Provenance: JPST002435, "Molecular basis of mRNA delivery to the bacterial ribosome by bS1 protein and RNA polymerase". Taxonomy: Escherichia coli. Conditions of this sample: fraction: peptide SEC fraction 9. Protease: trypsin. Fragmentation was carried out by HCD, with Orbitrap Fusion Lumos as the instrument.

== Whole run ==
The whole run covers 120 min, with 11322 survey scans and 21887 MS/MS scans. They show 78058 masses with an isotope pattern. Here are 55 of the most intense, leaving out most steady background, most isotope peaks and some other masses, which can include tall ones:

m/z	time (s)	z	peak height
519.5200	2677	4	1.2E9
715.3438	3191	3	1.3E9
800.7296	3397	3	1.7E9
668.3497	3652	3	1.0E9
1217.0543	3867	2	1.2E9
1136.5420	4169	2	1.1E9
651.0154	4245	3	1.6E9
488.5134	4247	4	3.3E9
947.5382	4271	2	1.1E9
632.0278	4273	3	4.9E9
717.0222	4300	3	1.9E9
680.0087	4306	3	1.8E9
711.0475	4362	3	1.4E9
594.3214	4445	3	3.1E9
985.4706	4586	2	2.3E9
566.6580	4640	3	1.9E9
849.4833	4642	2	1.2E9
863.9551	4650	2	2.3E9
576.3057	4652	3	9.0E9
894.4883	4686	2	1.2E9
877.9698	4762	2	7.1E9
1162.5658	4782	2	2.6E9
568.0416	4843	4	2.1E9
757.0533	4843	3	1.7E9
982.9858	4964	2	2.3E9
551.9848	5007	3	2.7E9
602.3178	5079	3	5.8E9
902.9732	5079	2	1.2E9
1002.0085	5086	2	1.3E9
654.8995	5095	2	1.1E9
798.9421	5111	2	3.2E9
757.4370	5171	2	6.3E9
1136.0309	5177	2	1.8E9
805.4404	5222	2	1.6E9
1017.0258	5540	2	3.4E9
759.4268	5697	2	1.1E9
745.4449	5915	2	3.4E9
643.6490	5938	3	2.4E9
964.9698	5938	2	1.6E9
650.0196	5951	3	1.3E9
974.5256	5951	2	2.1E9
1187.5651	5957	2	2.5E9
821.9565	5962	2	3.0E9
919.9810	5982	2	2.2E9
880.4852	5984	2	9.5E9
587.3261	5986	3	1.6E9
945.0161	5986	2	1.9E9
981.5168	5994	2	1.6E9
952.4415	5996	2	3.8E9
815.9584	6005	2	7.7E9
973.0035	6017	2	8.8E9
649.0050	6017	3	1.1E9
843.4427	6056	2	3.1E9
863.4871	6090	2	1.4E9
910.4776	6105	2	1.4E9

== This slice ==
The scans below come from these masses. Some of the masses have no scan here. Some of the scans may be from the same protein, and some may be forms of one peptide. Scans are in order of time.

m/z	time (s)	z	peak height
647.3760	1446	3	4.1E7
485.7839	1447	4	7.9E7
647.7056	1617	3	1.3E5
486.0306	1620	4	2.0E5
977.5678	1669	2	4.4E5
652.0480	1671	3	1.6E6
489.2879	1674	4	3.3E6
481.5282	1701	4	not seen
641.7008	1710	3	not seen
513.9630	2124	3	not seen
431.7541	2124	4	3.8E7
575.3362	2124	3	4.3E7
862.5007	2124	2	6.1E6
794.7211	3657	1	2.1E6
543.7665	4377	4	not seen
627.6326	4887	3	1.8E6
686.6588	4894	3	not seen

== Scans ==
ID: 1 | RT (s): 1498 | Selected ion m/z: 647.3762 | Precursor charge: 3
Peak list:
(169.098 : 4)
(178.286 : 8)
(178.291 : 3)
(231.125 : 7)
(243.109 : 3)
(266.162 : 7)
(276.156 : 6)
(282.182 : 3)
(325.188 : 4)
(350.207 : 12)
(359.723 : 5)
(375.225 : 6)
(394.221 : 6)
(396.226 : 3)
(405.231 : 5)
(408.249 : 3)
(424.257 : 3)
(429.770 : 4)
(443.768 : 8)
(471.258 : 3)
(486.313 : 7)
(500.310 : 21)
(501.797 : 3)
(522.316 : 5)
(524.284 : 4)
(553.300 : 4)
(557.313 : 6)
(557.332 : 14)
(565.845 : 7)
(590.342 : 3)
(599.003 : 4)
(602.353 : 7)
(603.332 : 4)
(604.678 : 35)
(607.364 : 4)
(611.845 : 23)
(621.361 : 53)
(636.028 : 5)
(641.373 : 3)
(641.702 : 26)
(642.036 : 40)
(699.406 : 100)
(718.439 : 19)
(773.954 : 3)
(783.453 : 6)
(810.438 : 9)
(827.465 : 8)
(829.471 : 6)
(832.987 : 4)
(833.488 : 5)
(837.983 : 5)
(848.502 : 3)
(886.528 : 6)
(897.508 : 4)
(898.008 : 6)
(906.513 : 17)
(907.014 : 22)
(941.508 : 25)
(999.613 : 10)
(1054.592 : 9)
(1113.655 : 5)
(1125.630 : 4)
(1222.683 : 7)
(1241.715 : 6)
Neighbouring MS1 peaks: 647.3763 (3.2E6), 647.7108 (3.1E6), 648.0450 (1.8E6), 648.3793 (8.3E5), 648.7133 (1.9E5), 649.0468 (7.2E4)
Putative IDs:
- KHQKPVPALNQPGGIVEK	0.99
Labelled peaks: 169.10 (PA internal), 243.11 (NQ internal), 266.16 (b2), 276.16 (y2), 282.18 (PAL internal), 325.19 (PGGI internal), 350.21 (y7(2+)), 359.72 (b6(2+)), 375.23 (y3), 394.22 (b3), 396.23 (PALN internal), 405.23 (y8-H2O(2+)), 408.25 (b7(2+)), 424.26 (PGGIV internal), 443.77 (b8(2+)), 471.26 (y9(2+)), 500.31 (b9(2+)), 522.32 (b4), 524.28 (PALNQ internal), 553.30 (PGGIVE internal), 557.33 (b10(2+)), 602.35 (y6), 603.33 (y12-NH3(2+)), 604.68 (y17(3+)), 611.85 (y12(2+)), 621.36 (b11(2+)), 641.37 (prec-H2O(3+)), 641.70 (prec-NH3(3+)), 642.04 (prec-NH3(3+) iso1), 699.41 (y7), 718.44 (b6), 773.95 (y15(2+)), 783.45 (b15(2+)), 810.44 (y8-NH3), 827.47 (y8), 829.47 (y16-NH3(2+)), 832.99 (b16(2+)), 833.49 (b16(2+) iso1), 837.98 (y16(2+)), 886.53 (b8), 897.51 (b17(2+)), 898.01 (y17-NH3(2+)), 906.51 (y17(2+)), 907.01 (y17(2+) iso1), 941.51 (y9), 999.61 (b9), 1054.59 (y10), 1113.66 (b10), 1125.63 (y11), 1222.68 (y12), 1241.72 (b11)

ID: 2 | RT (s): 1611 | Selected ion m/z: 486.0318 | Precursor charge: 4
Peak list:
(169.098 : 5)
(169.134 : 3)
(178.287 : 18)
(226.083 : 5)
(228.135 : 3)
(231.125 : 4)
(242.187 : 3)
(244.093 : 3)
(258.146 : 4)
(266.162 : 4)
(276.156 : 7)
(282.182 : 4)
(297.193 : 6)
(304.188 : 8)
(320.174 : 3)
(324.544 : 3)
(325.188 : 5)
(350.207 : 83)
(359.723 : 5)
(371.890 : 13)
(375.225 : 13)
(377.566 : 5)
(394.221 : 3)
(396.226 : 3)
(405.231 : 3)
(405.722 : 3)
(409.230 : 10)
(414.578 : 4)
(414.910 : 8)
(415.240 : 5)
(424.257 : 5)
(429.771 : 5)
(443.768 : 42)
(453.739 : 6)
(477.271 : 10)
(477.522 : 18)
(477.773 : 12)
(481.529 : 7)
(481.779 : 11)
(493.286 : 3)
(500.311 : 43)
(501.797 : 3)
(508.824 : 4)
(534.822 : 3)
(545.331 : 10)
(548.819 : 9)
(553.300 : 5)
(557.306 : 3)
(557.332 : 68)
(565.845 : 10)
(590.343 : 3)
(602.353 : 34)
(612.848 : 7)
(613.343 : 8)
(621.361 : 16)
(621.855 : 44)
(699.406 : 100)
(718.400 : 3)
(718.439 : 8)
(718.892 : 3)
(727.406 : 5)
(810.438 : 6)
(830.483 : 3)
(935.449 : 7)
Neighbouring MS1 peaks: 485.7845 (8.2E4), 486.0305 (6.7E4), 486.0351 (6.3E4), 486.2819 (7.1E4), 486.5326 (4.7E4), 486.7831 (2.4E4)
Against scan 1, the neutral mass is about 0.99 Da heavier. Recurring here: that scan's b8(2+), b9(2+), b10(2+), y2, y3, y6, y7 and y7(2+). Shifted by that mass, divided by the ion's charge: scan 1's b11(2+) to 621.86.
Putative IDs:
- KHQKPVPALNQ[Deamidated]PGGIVEK	0.55
- KHQKPVPALNQPGGIVEK isolated at M+1	0.30
- KHQKPVPALN[Deamidated]QPGGIVEK	0.10
Labelled peaks for the first candidate: 169.10 (PA internal), 228.14 (LN internal), 244.09 (NQ[Deamidated] internal), 258.15 (y2-H2O), 266.16 (b2), 276.16 (y2), 282.18 (PAL internal), 325.19 (PGGI internal), 350.21 (y7(2+)), 359.72 (b6(2+)), 371.89 (b10(3+)), 375.23 (y3), 394.22 (b3), 396.23 (PALN internal), 405.72 (y8-H2O(2+)), 424.26 (PGGIV internal), 443.77 (b8(2+)), 481.53 (prec-H2O(4+)), 481.78 (prec-NH3(4+)), 500.31 (b9(2+)), 545.33 (y5), 548.82 (b10-NH3(2+)), 553.30 (PGGIVE internal), 557.33 (b10(2+)), 602.35 (y6), 612.85 (b11-H2O(2+)), 613.34 (b11-NH3(2+)), 621.86 (b11(2+)), 699.41 (y7), 718.40 (b14-H2O(2+)), 718.44 (b6), 718.89 (b14-NH3(2+)), 727.41 (b14(2+)), 810.44 (y8-H2O)

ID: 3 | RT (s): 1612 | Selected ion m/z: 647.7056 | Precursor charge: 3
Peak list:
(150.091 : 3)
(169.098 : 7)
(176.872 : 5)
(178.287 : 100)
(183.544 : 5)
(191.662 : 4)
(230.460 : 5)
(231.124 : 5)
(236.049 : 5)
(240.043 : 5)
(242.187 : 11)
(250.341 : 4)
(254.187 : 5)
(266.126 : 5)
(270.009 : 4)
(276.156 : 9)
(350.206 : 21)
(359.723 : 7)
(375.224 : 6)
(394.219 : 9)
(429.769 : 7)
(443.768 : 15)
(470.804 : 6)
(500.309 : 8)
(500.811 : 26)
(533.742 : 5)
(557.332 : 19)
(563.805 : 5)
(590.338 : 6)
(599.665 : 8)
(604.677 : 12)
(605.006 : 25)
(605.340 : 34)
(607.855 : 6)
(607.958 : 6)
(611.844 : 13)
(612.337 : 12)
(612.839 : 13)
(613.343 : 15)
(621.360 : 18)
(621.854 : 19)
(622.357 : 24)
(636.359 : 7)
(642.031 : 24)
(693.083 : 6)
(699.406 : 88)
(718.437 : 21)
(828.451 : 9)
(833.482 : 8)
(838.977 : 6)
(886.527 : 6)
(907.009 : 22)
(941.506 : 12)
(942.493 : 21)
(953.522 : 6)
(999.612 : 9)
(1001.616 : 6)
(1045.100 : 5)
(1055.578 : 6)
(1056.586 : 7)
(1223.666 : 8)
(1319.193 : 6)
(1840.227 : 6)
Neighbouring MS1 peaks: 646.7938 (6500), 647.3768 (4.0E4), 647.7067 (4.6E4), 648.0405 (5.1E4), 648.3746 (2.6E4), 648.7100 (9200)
Against scan 1, this peptide measures about 0.99 Da heavier. The peaks in common include that scan's b8(2+), b9, b9(2+), b10(2+), y2, y3, y7 and y7(2+). Moved by the same mass, divided by the ion's charge: that scan's b11(2+) to 621.85, b16(2+) to 833.48, y8 to 828.45, y9 to 942.49, y10 to 1055.58.
Putative IDs:
- KHQKPVPALNQ[Deamidated]PGGIVEK	0.98
Labelled peaks: 169.10 (PA internal), 266.13 (HQ internal), 276.16 (y2), 350.21 (y7(2+)), 359.72 (b6(2+)), 375.22 (y3), 394.22 (b3), 443.77 (b8(2+)), 500.31 (b9(2+)), 557.33 (b10(2+)), 563.81 (y11(2+)), 605.01 (y17(3+)), 605.34 (y17(3+) iso1), 612.34 (y12(2+)), 612.84 (y12(2+) iso1), 613.34 (b11-NH3(2+)), 621.85 (b11(2+)), 622.36 (b11(2+) iso1), 642.03 (prec-NH3(3+)), 699.41 (y7), 718.44 (b6), 828.45 (y8), 833.48 (b16(2+)), 886.53 (b8), 907.01 (y17(2+)), 942.49 (y9), 999.61 (b9), 1055.58 (y10), 1056.59 (y10 iso1), 1223.67 (y12)

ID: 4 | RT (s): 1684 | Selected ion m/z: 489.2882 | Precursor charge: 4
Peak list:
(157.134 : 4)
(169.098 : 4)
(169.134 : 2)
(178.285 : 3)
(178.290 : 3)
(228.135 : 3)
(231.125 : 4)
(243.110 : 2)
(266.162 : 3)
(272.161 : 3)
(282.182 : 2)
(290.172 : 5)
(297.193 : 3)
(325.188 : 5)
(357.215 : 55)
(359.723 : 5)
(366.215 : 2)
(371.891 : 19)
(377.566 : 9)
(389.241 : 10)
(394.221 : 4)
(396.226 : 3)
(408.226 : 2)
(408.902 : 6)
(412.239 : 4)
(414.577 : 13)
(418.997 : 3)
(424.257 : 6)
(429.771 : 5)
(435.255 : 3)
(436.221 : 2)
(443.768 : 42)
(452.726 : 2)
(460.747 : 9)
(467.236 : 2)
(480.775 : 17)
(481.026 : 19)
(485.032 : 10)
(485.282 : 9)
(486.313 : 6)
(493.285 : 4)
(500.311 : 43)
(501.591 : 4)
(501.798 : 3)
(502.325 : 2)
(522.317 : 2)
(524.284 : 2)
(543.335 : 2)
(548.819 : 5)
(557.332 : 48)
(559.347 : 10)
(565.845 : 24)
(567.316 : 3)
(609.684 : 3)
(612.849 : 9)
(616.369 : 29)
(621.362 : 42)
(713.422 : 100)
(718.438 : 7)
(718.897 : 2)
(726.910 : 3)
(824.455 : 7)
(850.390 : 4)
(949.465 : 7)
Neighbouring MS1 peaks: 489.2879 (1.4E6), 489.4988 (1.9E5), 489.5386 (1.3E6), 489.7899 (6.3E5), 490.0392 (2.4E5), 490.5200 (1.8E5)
Relative to scan 1, the neutral mass is about 14.02 Da heavier. Shared peaks include scan 1's b3, b4, b6, b6(2+), b8(2+), b9(2+), b10(2+) and b11(2+). Shifted by that mass, divided by the ion's charge: that scan's y2 to 290.17, y3 to 389.24, y6 to 616.37, y7 to 713.42, y7(2+) to 357.22.
Putative IDs:
- KHQKPVPALNQPGGIVE[Methyl]K	0.90
Labelled peaks: 169.10 (PA internal), 228.14 (LN internal), 243.11 (NQ internal), 266.16 (b2), 272.16 (y2-H2O), 282.18 (PAL internal), 290.17 (y2), 325.19 (PGGI internal), 357.22 (y7(2+)), 359.72 (b6(2+)), 371.89 (b10(3+)), 389.24 (y3), 394.22 (b3), 396.23 (PALN internal), 412.24 (y8-H2O(2+)), 414.58 (b11(3+)), 424.26 (PGGIV internal), 435.26 (b8-NH3(2+)), 443.77 (b8(2+)), 485.03 (prec-NH3(4+)), 485.28 (prec-NH3(4+) iso1), 500.31 (b9(2+)), 502.33 (y4), 522.32 (b4), 524.28 (PALNQ internal), 548.82 (b10-NH3(2+)), 557.33 (b10(2+)), 559.35 (y5), 567.32 (PGGIVE[Methyl] internal), 612.85 (b11-NH3(2+)), 616.37 (y6), 621.36 (b11(2+)), 713.42 (y7), 718.44 (b6), 726.91 (b14(2+)), 824.46 (y8-NH3)

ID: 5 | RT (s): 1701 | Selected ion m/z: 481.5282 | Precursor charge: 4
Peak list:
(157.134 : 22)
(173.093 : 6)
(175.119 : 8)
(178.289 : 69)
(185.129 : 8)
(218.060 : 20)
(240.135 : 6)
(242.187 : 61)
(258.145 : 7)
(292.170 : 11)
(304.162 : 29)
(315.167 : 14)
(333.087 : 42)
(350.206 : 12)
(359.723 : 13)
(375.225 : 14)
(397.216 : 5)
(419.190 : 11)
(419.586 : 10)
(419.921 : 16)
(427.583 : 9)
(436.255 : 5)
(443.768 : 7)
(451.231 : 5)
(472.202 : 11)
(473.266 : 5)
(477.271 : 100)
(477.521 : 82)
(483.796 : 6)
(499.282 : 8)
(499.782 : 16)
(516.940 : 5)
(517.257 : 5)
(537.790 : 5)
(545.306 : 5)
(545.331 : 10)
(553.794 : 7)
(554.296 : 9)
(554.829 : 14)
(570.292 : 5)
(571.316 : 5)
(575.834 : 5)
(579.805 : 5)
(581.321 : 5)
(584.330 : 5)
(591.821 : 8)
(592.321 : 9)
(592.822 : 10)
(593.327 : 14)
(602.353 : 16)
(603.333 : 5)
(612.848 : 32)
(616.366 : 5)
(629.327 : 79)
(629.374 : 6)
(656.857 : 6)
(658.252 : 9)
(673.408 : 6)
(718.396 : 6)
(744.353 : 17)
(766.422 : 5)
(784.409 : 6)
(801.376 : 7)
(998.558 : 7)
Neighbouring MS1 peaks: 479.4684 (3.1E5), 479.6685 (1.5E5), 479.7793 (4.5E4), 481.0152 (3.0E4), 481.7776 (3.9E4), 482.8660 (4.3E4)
Putative IDs:
- KHQKPVPALN[Ammonia-loss]QPGGIVEK	0.30
- KHQKPVPALNQ[Ammonia-loss]PGGIVEK	0.10
The site of the modification is ambiguous.
Labelled peaks for the first candidate: 258.15 (y2-H2O), 350.21 (y7(2+)), 359.72 (b6(2+)), 375.23 (y3), 443.77 (b8(2+)), 477.27 (prec-NH3(4+)), 477.52 (prec-NH3(4+) iso1), 545.33 (y5), 602.35 (y6), 603.33 (y12(2+)), 612.85 (b11(2+)), 718.40 (b14(2+)), 766.42 (b15-NH3(2+))

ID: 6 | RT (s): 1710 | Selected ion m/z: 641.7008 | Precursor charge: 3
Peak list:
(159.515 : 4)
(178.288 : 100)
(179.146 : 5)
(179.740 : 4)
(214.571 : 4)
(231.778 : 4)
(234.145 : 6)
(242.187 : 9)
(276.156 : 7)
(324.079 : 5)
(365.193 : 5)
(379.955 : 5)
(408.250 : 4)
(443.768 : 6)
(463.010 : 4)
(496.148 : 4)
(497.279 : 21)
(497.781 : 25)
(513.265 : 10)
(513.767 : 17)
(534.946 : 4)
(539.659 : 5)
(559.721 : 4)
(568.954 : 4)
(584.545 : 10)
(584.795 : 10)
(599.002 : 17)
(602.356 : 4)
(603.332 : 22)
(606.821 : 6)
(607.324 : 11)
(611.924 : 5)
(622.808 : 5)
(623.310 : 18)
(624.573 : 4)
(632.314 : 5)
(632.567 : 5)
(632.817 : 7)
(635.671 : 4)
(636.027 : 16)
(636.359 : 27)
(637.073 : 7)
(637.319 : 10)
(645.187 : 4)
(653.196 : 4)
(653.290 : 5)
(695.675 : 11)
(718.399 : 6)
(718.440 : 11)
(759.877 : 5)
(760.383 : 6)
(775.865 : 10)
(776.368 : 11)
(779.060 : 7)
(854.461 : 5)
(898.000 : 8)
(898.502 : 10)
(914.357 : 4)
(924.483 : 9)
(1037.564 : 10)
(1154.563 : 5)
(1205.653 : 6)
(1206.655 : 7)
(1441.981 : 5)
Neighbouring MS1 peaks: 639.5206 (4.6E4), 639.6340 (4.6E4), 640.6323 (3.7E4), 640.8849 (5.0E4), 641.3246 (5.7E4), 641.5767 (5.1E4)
Putative IDs:
- KHQKPVPALN[Ammonia-loss]QPGGIVEK	0.30
- KHQKPVPALNQ[Ammonia-loss]PGGIVEK	0.10
The site of the modification is ambiguous.
Labelled peaks for the first candidate: 276.16 (y2), 408.25 (b7(2+)), 443.77 (b8(2+)), 599.00 (y17(3+)), 602.36 (y6), 603.33 (y12(2+)), 636.03 (prec-NH3(3+)), 636.36 (prec-NH3(3+) iso1), 718.40 (b14(2+)), 718.44 (b6), 898.00 (y17(2+)), 898.50 (y17(2+) iso1), 924.48 (y9), 1037.56 (y10), 1205.65 (y12), 1206.66 (y12 iso1)

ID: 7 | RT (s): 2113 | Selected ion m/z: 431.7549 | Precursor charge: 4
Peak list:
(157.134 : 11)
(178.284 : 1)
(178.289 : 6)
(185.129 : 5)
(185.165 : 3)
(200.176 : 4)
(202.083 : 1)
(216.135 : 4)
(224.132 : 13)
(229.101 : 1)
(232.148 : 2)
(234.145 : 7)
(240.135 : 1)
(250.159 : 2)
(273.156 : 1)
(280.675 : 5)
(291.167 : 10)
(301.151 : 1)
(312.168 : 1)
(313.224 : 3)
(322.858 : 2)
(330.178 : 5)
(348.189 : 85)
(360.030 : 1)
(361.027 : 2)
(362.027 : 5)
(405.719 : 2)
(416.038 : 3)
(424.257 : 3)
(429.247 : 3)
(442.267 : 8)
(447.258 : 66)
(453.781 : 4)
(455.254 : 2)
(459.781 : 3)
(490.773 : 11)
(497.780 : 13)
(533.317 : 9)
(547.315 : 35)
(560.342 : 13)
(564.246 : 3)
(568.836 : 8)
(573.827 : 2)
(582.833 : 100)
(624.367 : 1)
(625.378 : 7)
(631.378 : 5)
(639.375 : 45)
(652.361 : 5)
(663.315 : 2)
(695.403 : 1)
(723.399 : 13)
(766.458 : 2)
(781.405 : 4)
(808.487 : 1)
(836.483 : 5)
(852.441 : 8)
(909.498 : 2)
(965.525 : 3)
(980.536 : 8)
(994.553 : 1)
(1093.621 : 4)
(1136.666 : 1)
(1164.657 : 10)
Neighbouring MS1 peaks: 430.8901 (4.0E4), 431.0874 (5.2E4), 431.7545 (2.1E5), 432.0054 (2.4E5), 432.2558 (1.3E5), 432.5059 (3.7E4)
Putative IDs:
- ALKEPARPMVAIVGGSK	0.99
Labelled peaks: 157.13 (a2), 185.13 (b2), 202.08 (GGS internal), 216.14 (y2-H2O), 224.13 (y5(2+)), 229.10 (PM internal), 234.15 (y2), 273.16 (y3-H2O), 280.68 (y6(2+)), 291.17 (y3), 301.15 (VGGS internal), 313.22 (b3), 330.18 (y4-H2O), 348.19 (y4), 424.26 (b4-H2O), 429.25 (y5-H2O), 442.27 (b4), 447.26 (y5), 497.78 (b9(2+)), 547.32 (b10(2+)), 560.34 (y6), 573.83 (b11-H2O(2+)), 582.83 (b11(2+)), 631.38 (y7), 639.38 (b12(2+)), 652.36 (PARPMV internal), 766.46 (b7), 994.55 (b9), 1093.62 (b10), 1136.67 (a11), 1164.66 (b11)

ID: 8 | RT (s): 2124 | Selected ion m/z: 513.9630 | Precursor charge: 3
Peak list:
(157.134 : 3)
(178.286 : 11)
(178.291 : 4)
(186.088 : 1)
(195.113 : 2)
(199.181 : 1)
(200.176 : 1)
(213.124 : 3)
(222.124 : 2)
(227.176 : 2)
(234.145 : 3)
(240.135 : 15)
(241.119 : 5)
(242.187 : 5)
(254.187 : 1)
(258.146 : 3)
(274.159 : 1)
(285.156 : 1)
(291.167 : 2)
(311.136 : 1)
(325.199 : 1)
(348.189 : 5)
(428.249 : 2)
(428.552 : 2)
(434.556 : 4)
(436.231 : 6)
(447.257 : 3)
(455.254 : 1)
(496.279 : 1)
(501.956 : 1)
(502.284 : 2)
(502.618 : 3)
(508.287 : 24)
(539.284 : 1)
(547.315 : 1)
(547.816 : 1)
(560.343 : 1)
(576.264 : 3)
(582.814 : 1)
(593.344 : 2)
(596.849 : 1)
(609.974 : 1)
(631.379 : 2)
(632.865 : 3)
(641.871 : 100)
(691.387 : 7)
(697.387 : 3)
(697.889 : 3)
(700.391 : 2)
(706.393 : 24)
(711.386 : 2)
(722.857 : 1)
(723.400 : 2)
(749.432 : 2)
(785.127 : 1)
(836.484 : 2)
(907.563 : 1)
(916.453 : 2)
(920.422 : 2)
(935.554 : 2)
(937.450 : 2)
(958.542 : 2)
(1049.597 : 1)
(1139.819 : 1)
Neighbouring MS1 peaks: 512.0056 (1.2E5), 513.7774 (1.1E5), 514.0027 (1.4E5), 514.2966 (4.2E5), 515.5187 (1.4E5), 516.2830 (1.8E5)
Relative to scan 7, the neutral mass is about 184.12 Da lighter. The peaks in common include scan 7's y2, y3, y4, y5, y6 and y7. Moved by the same mass, divided by the ion's charge: scan 7's b4 to 258.15 (b2 here), b10(2+) to 455.25 (b8(2+) here), b12(2+) to 547.32 (b10(2+) here).
Putative IDs:
- KEPARPMVAIVGGSK	0.99
Labelled peaks: 234.15 (y2), 240.14 (b2-H2O), 241.12 (b2-NH3), 258.15 (b2), 291.17 (y3), 325.20 (PAR internal), 348.19 (y4), 428.25 (y13(3+)), 447.26 (y5), 455.25 (b8(2+)), 508.29 (prec-NH3(3+)), 547.32 (b10(2+)), 547.82 (b10(2+) iso1), 560.34 (y6), 593.34 (y12(2+)), 596.85 (b11(2+)), 631.38 (y7), 632.87 (y13-H2O(2+)), 641.87 (y13(2+)), 697.39 (b14(2+)), 697.89 (b14(2+) iso1), 706.39 (y14(2+)), 958.54 (y10)

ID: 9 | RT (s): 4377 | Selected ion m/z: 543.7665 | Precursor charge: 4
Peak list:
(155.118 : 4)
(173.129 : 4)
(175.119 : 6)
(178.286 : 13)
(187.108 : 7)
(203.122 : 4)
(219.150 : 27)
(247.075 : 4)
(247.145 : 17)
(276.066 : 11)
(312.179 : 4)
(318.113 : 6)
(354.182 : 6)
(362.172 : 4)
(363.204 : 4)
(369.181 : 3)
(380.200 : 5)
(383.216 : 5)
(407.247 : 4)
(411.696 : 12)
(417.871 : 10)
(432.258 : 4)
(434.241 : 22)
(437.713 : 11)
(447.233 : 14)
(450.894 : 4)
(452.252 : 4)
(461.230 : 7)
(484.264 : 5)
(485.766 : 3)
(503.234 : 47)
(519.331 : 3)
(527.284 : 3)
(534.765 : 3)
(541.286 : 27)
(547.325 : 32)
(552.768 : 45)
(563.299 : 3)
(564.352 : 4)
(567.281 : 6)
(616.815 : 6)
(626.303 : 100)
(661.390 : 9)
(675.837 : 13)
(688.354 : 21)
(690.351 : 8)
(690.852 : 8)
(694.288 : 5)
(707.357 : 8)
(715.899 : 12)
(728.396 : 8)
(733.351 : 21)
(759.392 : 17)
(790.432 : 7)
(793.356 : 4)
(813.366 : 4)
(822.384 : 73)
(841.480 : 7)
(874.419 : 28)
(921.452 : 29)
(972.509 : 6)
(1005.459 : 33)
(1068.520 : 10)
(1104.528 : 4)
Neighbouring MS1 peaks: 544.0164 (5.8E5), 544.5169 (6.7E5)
Putative IDs:
- KYAALC[Carbamidomethyl]DVFVMDAFGTAHR	0.99
Labelled peaks: 175.12 (y1), 219.15 (VF-CO internal), 247.08 (MD internal), 247.15 (VF internal), 276.07 (C[Carbamidomethyl]D internal), 312.18 (y2), 318.11 (MDA internal), 354.18 (b6(2+)), 362.17 (DVF internal), 363.20 (b3), 380.20 (y7(2+)), 383.22 (y3), 411.70 (b7(2+)), 417.87 (y11(3+)), 434.24 (b4), 437.71 (y8(2+)), 450.89 (y12(3+)), 461.23 (b8(2+)), 484.26 (y4), 503.23 (y9(2+)), 519.33 (a5), 534.77 (b9(2+)), 541.29 (y5), 547.33 (b5), 552.77 (y10(2+)), 626.30 (y11(2+)), 675.84 (y12(2+)), 688.35 (y6), 707.36 (b6), 733.35 (y13(2+)), 759.39 (y7), 813.37 (y14(2+)), 822.38 (b7), 874.42 (y8), 921.45 (b8), 1005.46 (y9), 1068.52 (b9), 1104.53 (y10)

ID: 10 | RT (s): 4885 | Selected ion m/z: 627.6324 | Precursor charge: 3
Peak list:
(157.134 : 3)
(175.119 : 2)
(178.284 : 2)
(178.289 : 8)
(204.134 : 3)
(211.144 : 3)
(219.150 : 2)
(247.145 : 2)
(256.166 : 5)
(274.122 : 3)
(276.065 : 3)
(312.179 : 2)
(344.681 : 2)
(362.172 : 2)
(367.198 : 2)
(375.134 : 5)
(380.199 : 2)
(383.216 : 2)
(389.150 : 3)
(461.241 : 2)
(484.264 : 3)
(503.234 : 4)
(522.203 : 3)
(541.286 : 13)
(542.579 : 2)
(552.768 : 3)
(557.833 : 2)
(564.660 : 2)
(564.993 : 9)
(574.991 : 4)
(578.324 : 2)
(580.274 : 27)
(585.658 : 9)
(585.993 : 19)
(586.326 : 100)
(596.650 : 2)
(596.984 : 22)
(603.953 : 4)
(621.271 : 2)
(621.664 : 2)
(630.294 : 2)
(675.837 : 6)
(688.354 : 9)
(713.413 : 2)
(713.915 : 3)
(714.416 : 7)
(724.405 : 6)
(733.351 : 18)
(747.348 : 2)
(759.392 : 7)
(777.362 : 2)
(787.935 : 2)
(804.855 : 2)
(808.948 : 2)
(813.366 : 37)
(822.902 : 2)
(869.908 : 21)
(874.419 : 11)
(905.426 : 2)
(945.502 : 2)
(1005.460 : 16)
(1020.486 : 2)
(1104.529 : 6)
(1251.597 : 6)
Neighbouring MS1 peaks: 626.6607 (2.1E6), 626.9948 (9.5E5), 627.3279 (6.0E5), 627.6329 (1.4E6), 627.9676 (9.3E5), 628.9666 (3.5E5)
Relative to scan 9, the neutral mass is about 291.16 Da lighter. Shared peaks include that scan's y8, y9, y9(2+), y10, y10(2+), y12(2+), y13(2+) and y14(2+). Moved by the same mass: scan 9's b5 to 256.17 (b3 here), b8 to 630.29 (b6 here), b9 to 777.36 (b7 here).
Putative IDs:
- AALC[Carbamidomethyl]DVFVMDAFGTAHR	0.99
Labelled peaks: 175.12 (y1), 256.17 (b3), 312.18 (y2), 344.68 (y6(2+)), 362.17 (DVF internal), 375.13 (C[Carbamidomethyl]DV internal), 380.20 (y7(2+)), 383.22 (y3), 389.15 (LC[Carbamidomethyl]D internal), 461.24 (DVFV internal), 484.26 (y4), 503.23 (y9(2+)), 522.20 (C[Carbamidomethyl]DVF internal), 541.29 (y5), 542.58 (y14(3+)), 552.77 (y10(2+)), 580.27 (y15(3+)), 603.95 (y16(3+)), 630.29 (b6), 675.84 (y12(2+)), 688.35 (y6), 733.35 (y13(2+)), 759.39 (y7), 777.36 (b7), 804.86 (y14-NH3(2+)), 813.37 (y14(2+)), 869.91 (y15(2+)), 874.42 (y8), 905.43 (y16(2+)), 1005.46 (y9), 1104.53 (y10), 1251.60 (y11)

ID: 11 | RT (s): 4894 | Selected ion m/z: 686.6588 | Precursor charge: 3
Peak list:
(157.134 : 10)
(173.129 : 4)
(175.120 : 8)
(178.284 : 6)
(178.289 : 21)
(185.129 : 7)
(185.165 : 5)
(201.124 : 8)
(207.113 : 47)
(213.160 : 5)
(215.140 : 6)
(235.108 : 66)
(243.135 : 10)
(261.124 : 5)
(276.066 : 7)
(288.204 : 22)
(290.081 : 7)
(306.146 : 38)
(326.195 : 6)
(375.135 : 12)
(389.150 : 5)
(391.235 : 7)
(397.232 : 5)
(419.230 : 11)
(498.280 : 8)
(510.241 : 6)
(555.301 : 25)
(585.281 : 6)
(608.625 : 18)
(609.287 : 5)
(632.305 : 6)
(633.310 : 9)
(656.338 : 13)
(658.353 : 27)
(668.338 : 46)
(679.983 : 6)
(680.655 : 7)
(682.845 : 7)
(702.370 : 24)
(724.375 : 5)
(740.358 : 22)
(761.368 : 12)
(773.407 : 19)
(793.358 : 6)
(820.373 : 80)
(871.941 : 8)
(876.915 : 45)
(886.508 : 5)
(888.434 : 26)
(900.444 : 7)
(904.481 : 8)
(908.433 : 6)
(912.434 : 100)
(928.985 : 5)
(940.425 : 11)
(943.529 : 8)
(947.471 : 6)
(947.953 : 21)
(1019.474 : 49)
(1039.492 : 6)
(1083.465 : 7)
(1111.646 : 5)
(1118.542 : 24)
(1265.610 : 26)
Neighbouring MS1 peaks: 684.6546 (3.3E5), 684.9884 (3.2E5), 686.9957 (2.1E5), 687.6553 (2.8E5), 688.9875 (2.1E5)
Putative IDs:
- YAALC[Carbamidomethyl]DVFVMDAFGTAHR[Methyl]	0.65
Labelled peaks: 157.13 (AL-CO internal), 185.13 (AL internal), 207.11 (a2), 235.11 (b2), 276.07 (C[Carbamidomethyl]D internal), 306.15 (b3), 326.20 (y2), 375.14 (C[Carbamidomethyl]DV internal), 389.15 (LC[Carbamidomethyl]D internal), 391.24 (a4), 397.23 (y3), 419.23 (b4), 498.28 (y4), 510.24 (y9(2+)), 555.30 (y5), 608.63 (y16(3+)), 632.31 (y17(3+)), 633.31 (y11(2+)), 680.66 (prec-H2O(3+)), 682.85 (y12(2+)), 702.37 (y6), 740.36 (y13(2+)), 773.41 (y7), 793.36 (b7), 820.37 (y14(2+)), 876.92 (y15(2+)), 888.43 (y8), 912.43 (y16(2+)), 940.43 (b8), 947.95 (y17(2+)), 1019.47 (y9), 1039.49 (b9), 1118.54 (y10), 1265.61 (y11)

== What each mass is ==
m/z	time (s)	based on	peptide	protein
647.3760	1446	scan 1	KHQKPVPALNQPGGIVEK	rplX
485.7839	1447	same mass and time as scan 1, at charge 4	KHQKPVPALNQPGGIVEK	rplX
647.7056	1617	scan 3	KHQKPVPALNQ[Deamidated]PGGIVEK	rplX
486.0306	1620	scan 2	KHQKPVPALNQ[Deamidated]PGGIVEK (modification uncertain)	rplX
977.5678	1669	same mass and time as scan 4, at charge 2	KHQKPVPALNQPGGIVE[Methyl]K	rplX
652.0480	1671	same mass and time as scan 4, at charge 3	KHQKPVPALNQPGGIVE[Methyl]K	rplX
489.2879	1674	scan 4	KHQKPVPALNQPGGIVE[Methyl]K	rplX
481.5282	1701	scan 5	KHQKPVPALN[Ammonia-loss]QPGGIVEK (only a guess)	rplX, if the peptide is right
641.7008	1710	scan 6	KHQKPVPALN[Ammonia-loss]QPGGIVEK (only a guess)	rplX, if the peptide is right
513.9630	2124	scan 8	KEPARPMVAIVGGSK	pgk
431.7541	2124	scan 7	ALKEPARPMVAIVGGSK	pgk
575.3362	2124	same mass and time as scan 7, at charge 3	ALKEPARPMVAIVGGSK	pgk
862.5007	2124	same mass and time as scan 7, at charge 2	ALKEPARPMVAIVGGSK	pgk
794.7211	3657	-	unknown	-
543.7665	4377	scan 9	KYAALC[Carbamidomethyl]DVFVMDAFGTAHR	pgk
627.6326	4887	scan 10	AALC[Carbamidomethyl]DVFVMDAFGTAHR	pgk
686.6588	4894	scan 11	YAALC[Carbamidomethyl]DVFVMDAFGTAHR[Methyl] (uncertain)	pgk, if the peptide is right

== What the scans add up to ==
- Scans 7, 8, 9 and 10: 4 peptides of Phosphoglycerate kinase (pgk, Q8XD03). These scans cover residues 128-146 and 177-193 of its 387 residues. Scan 11 may belong here too.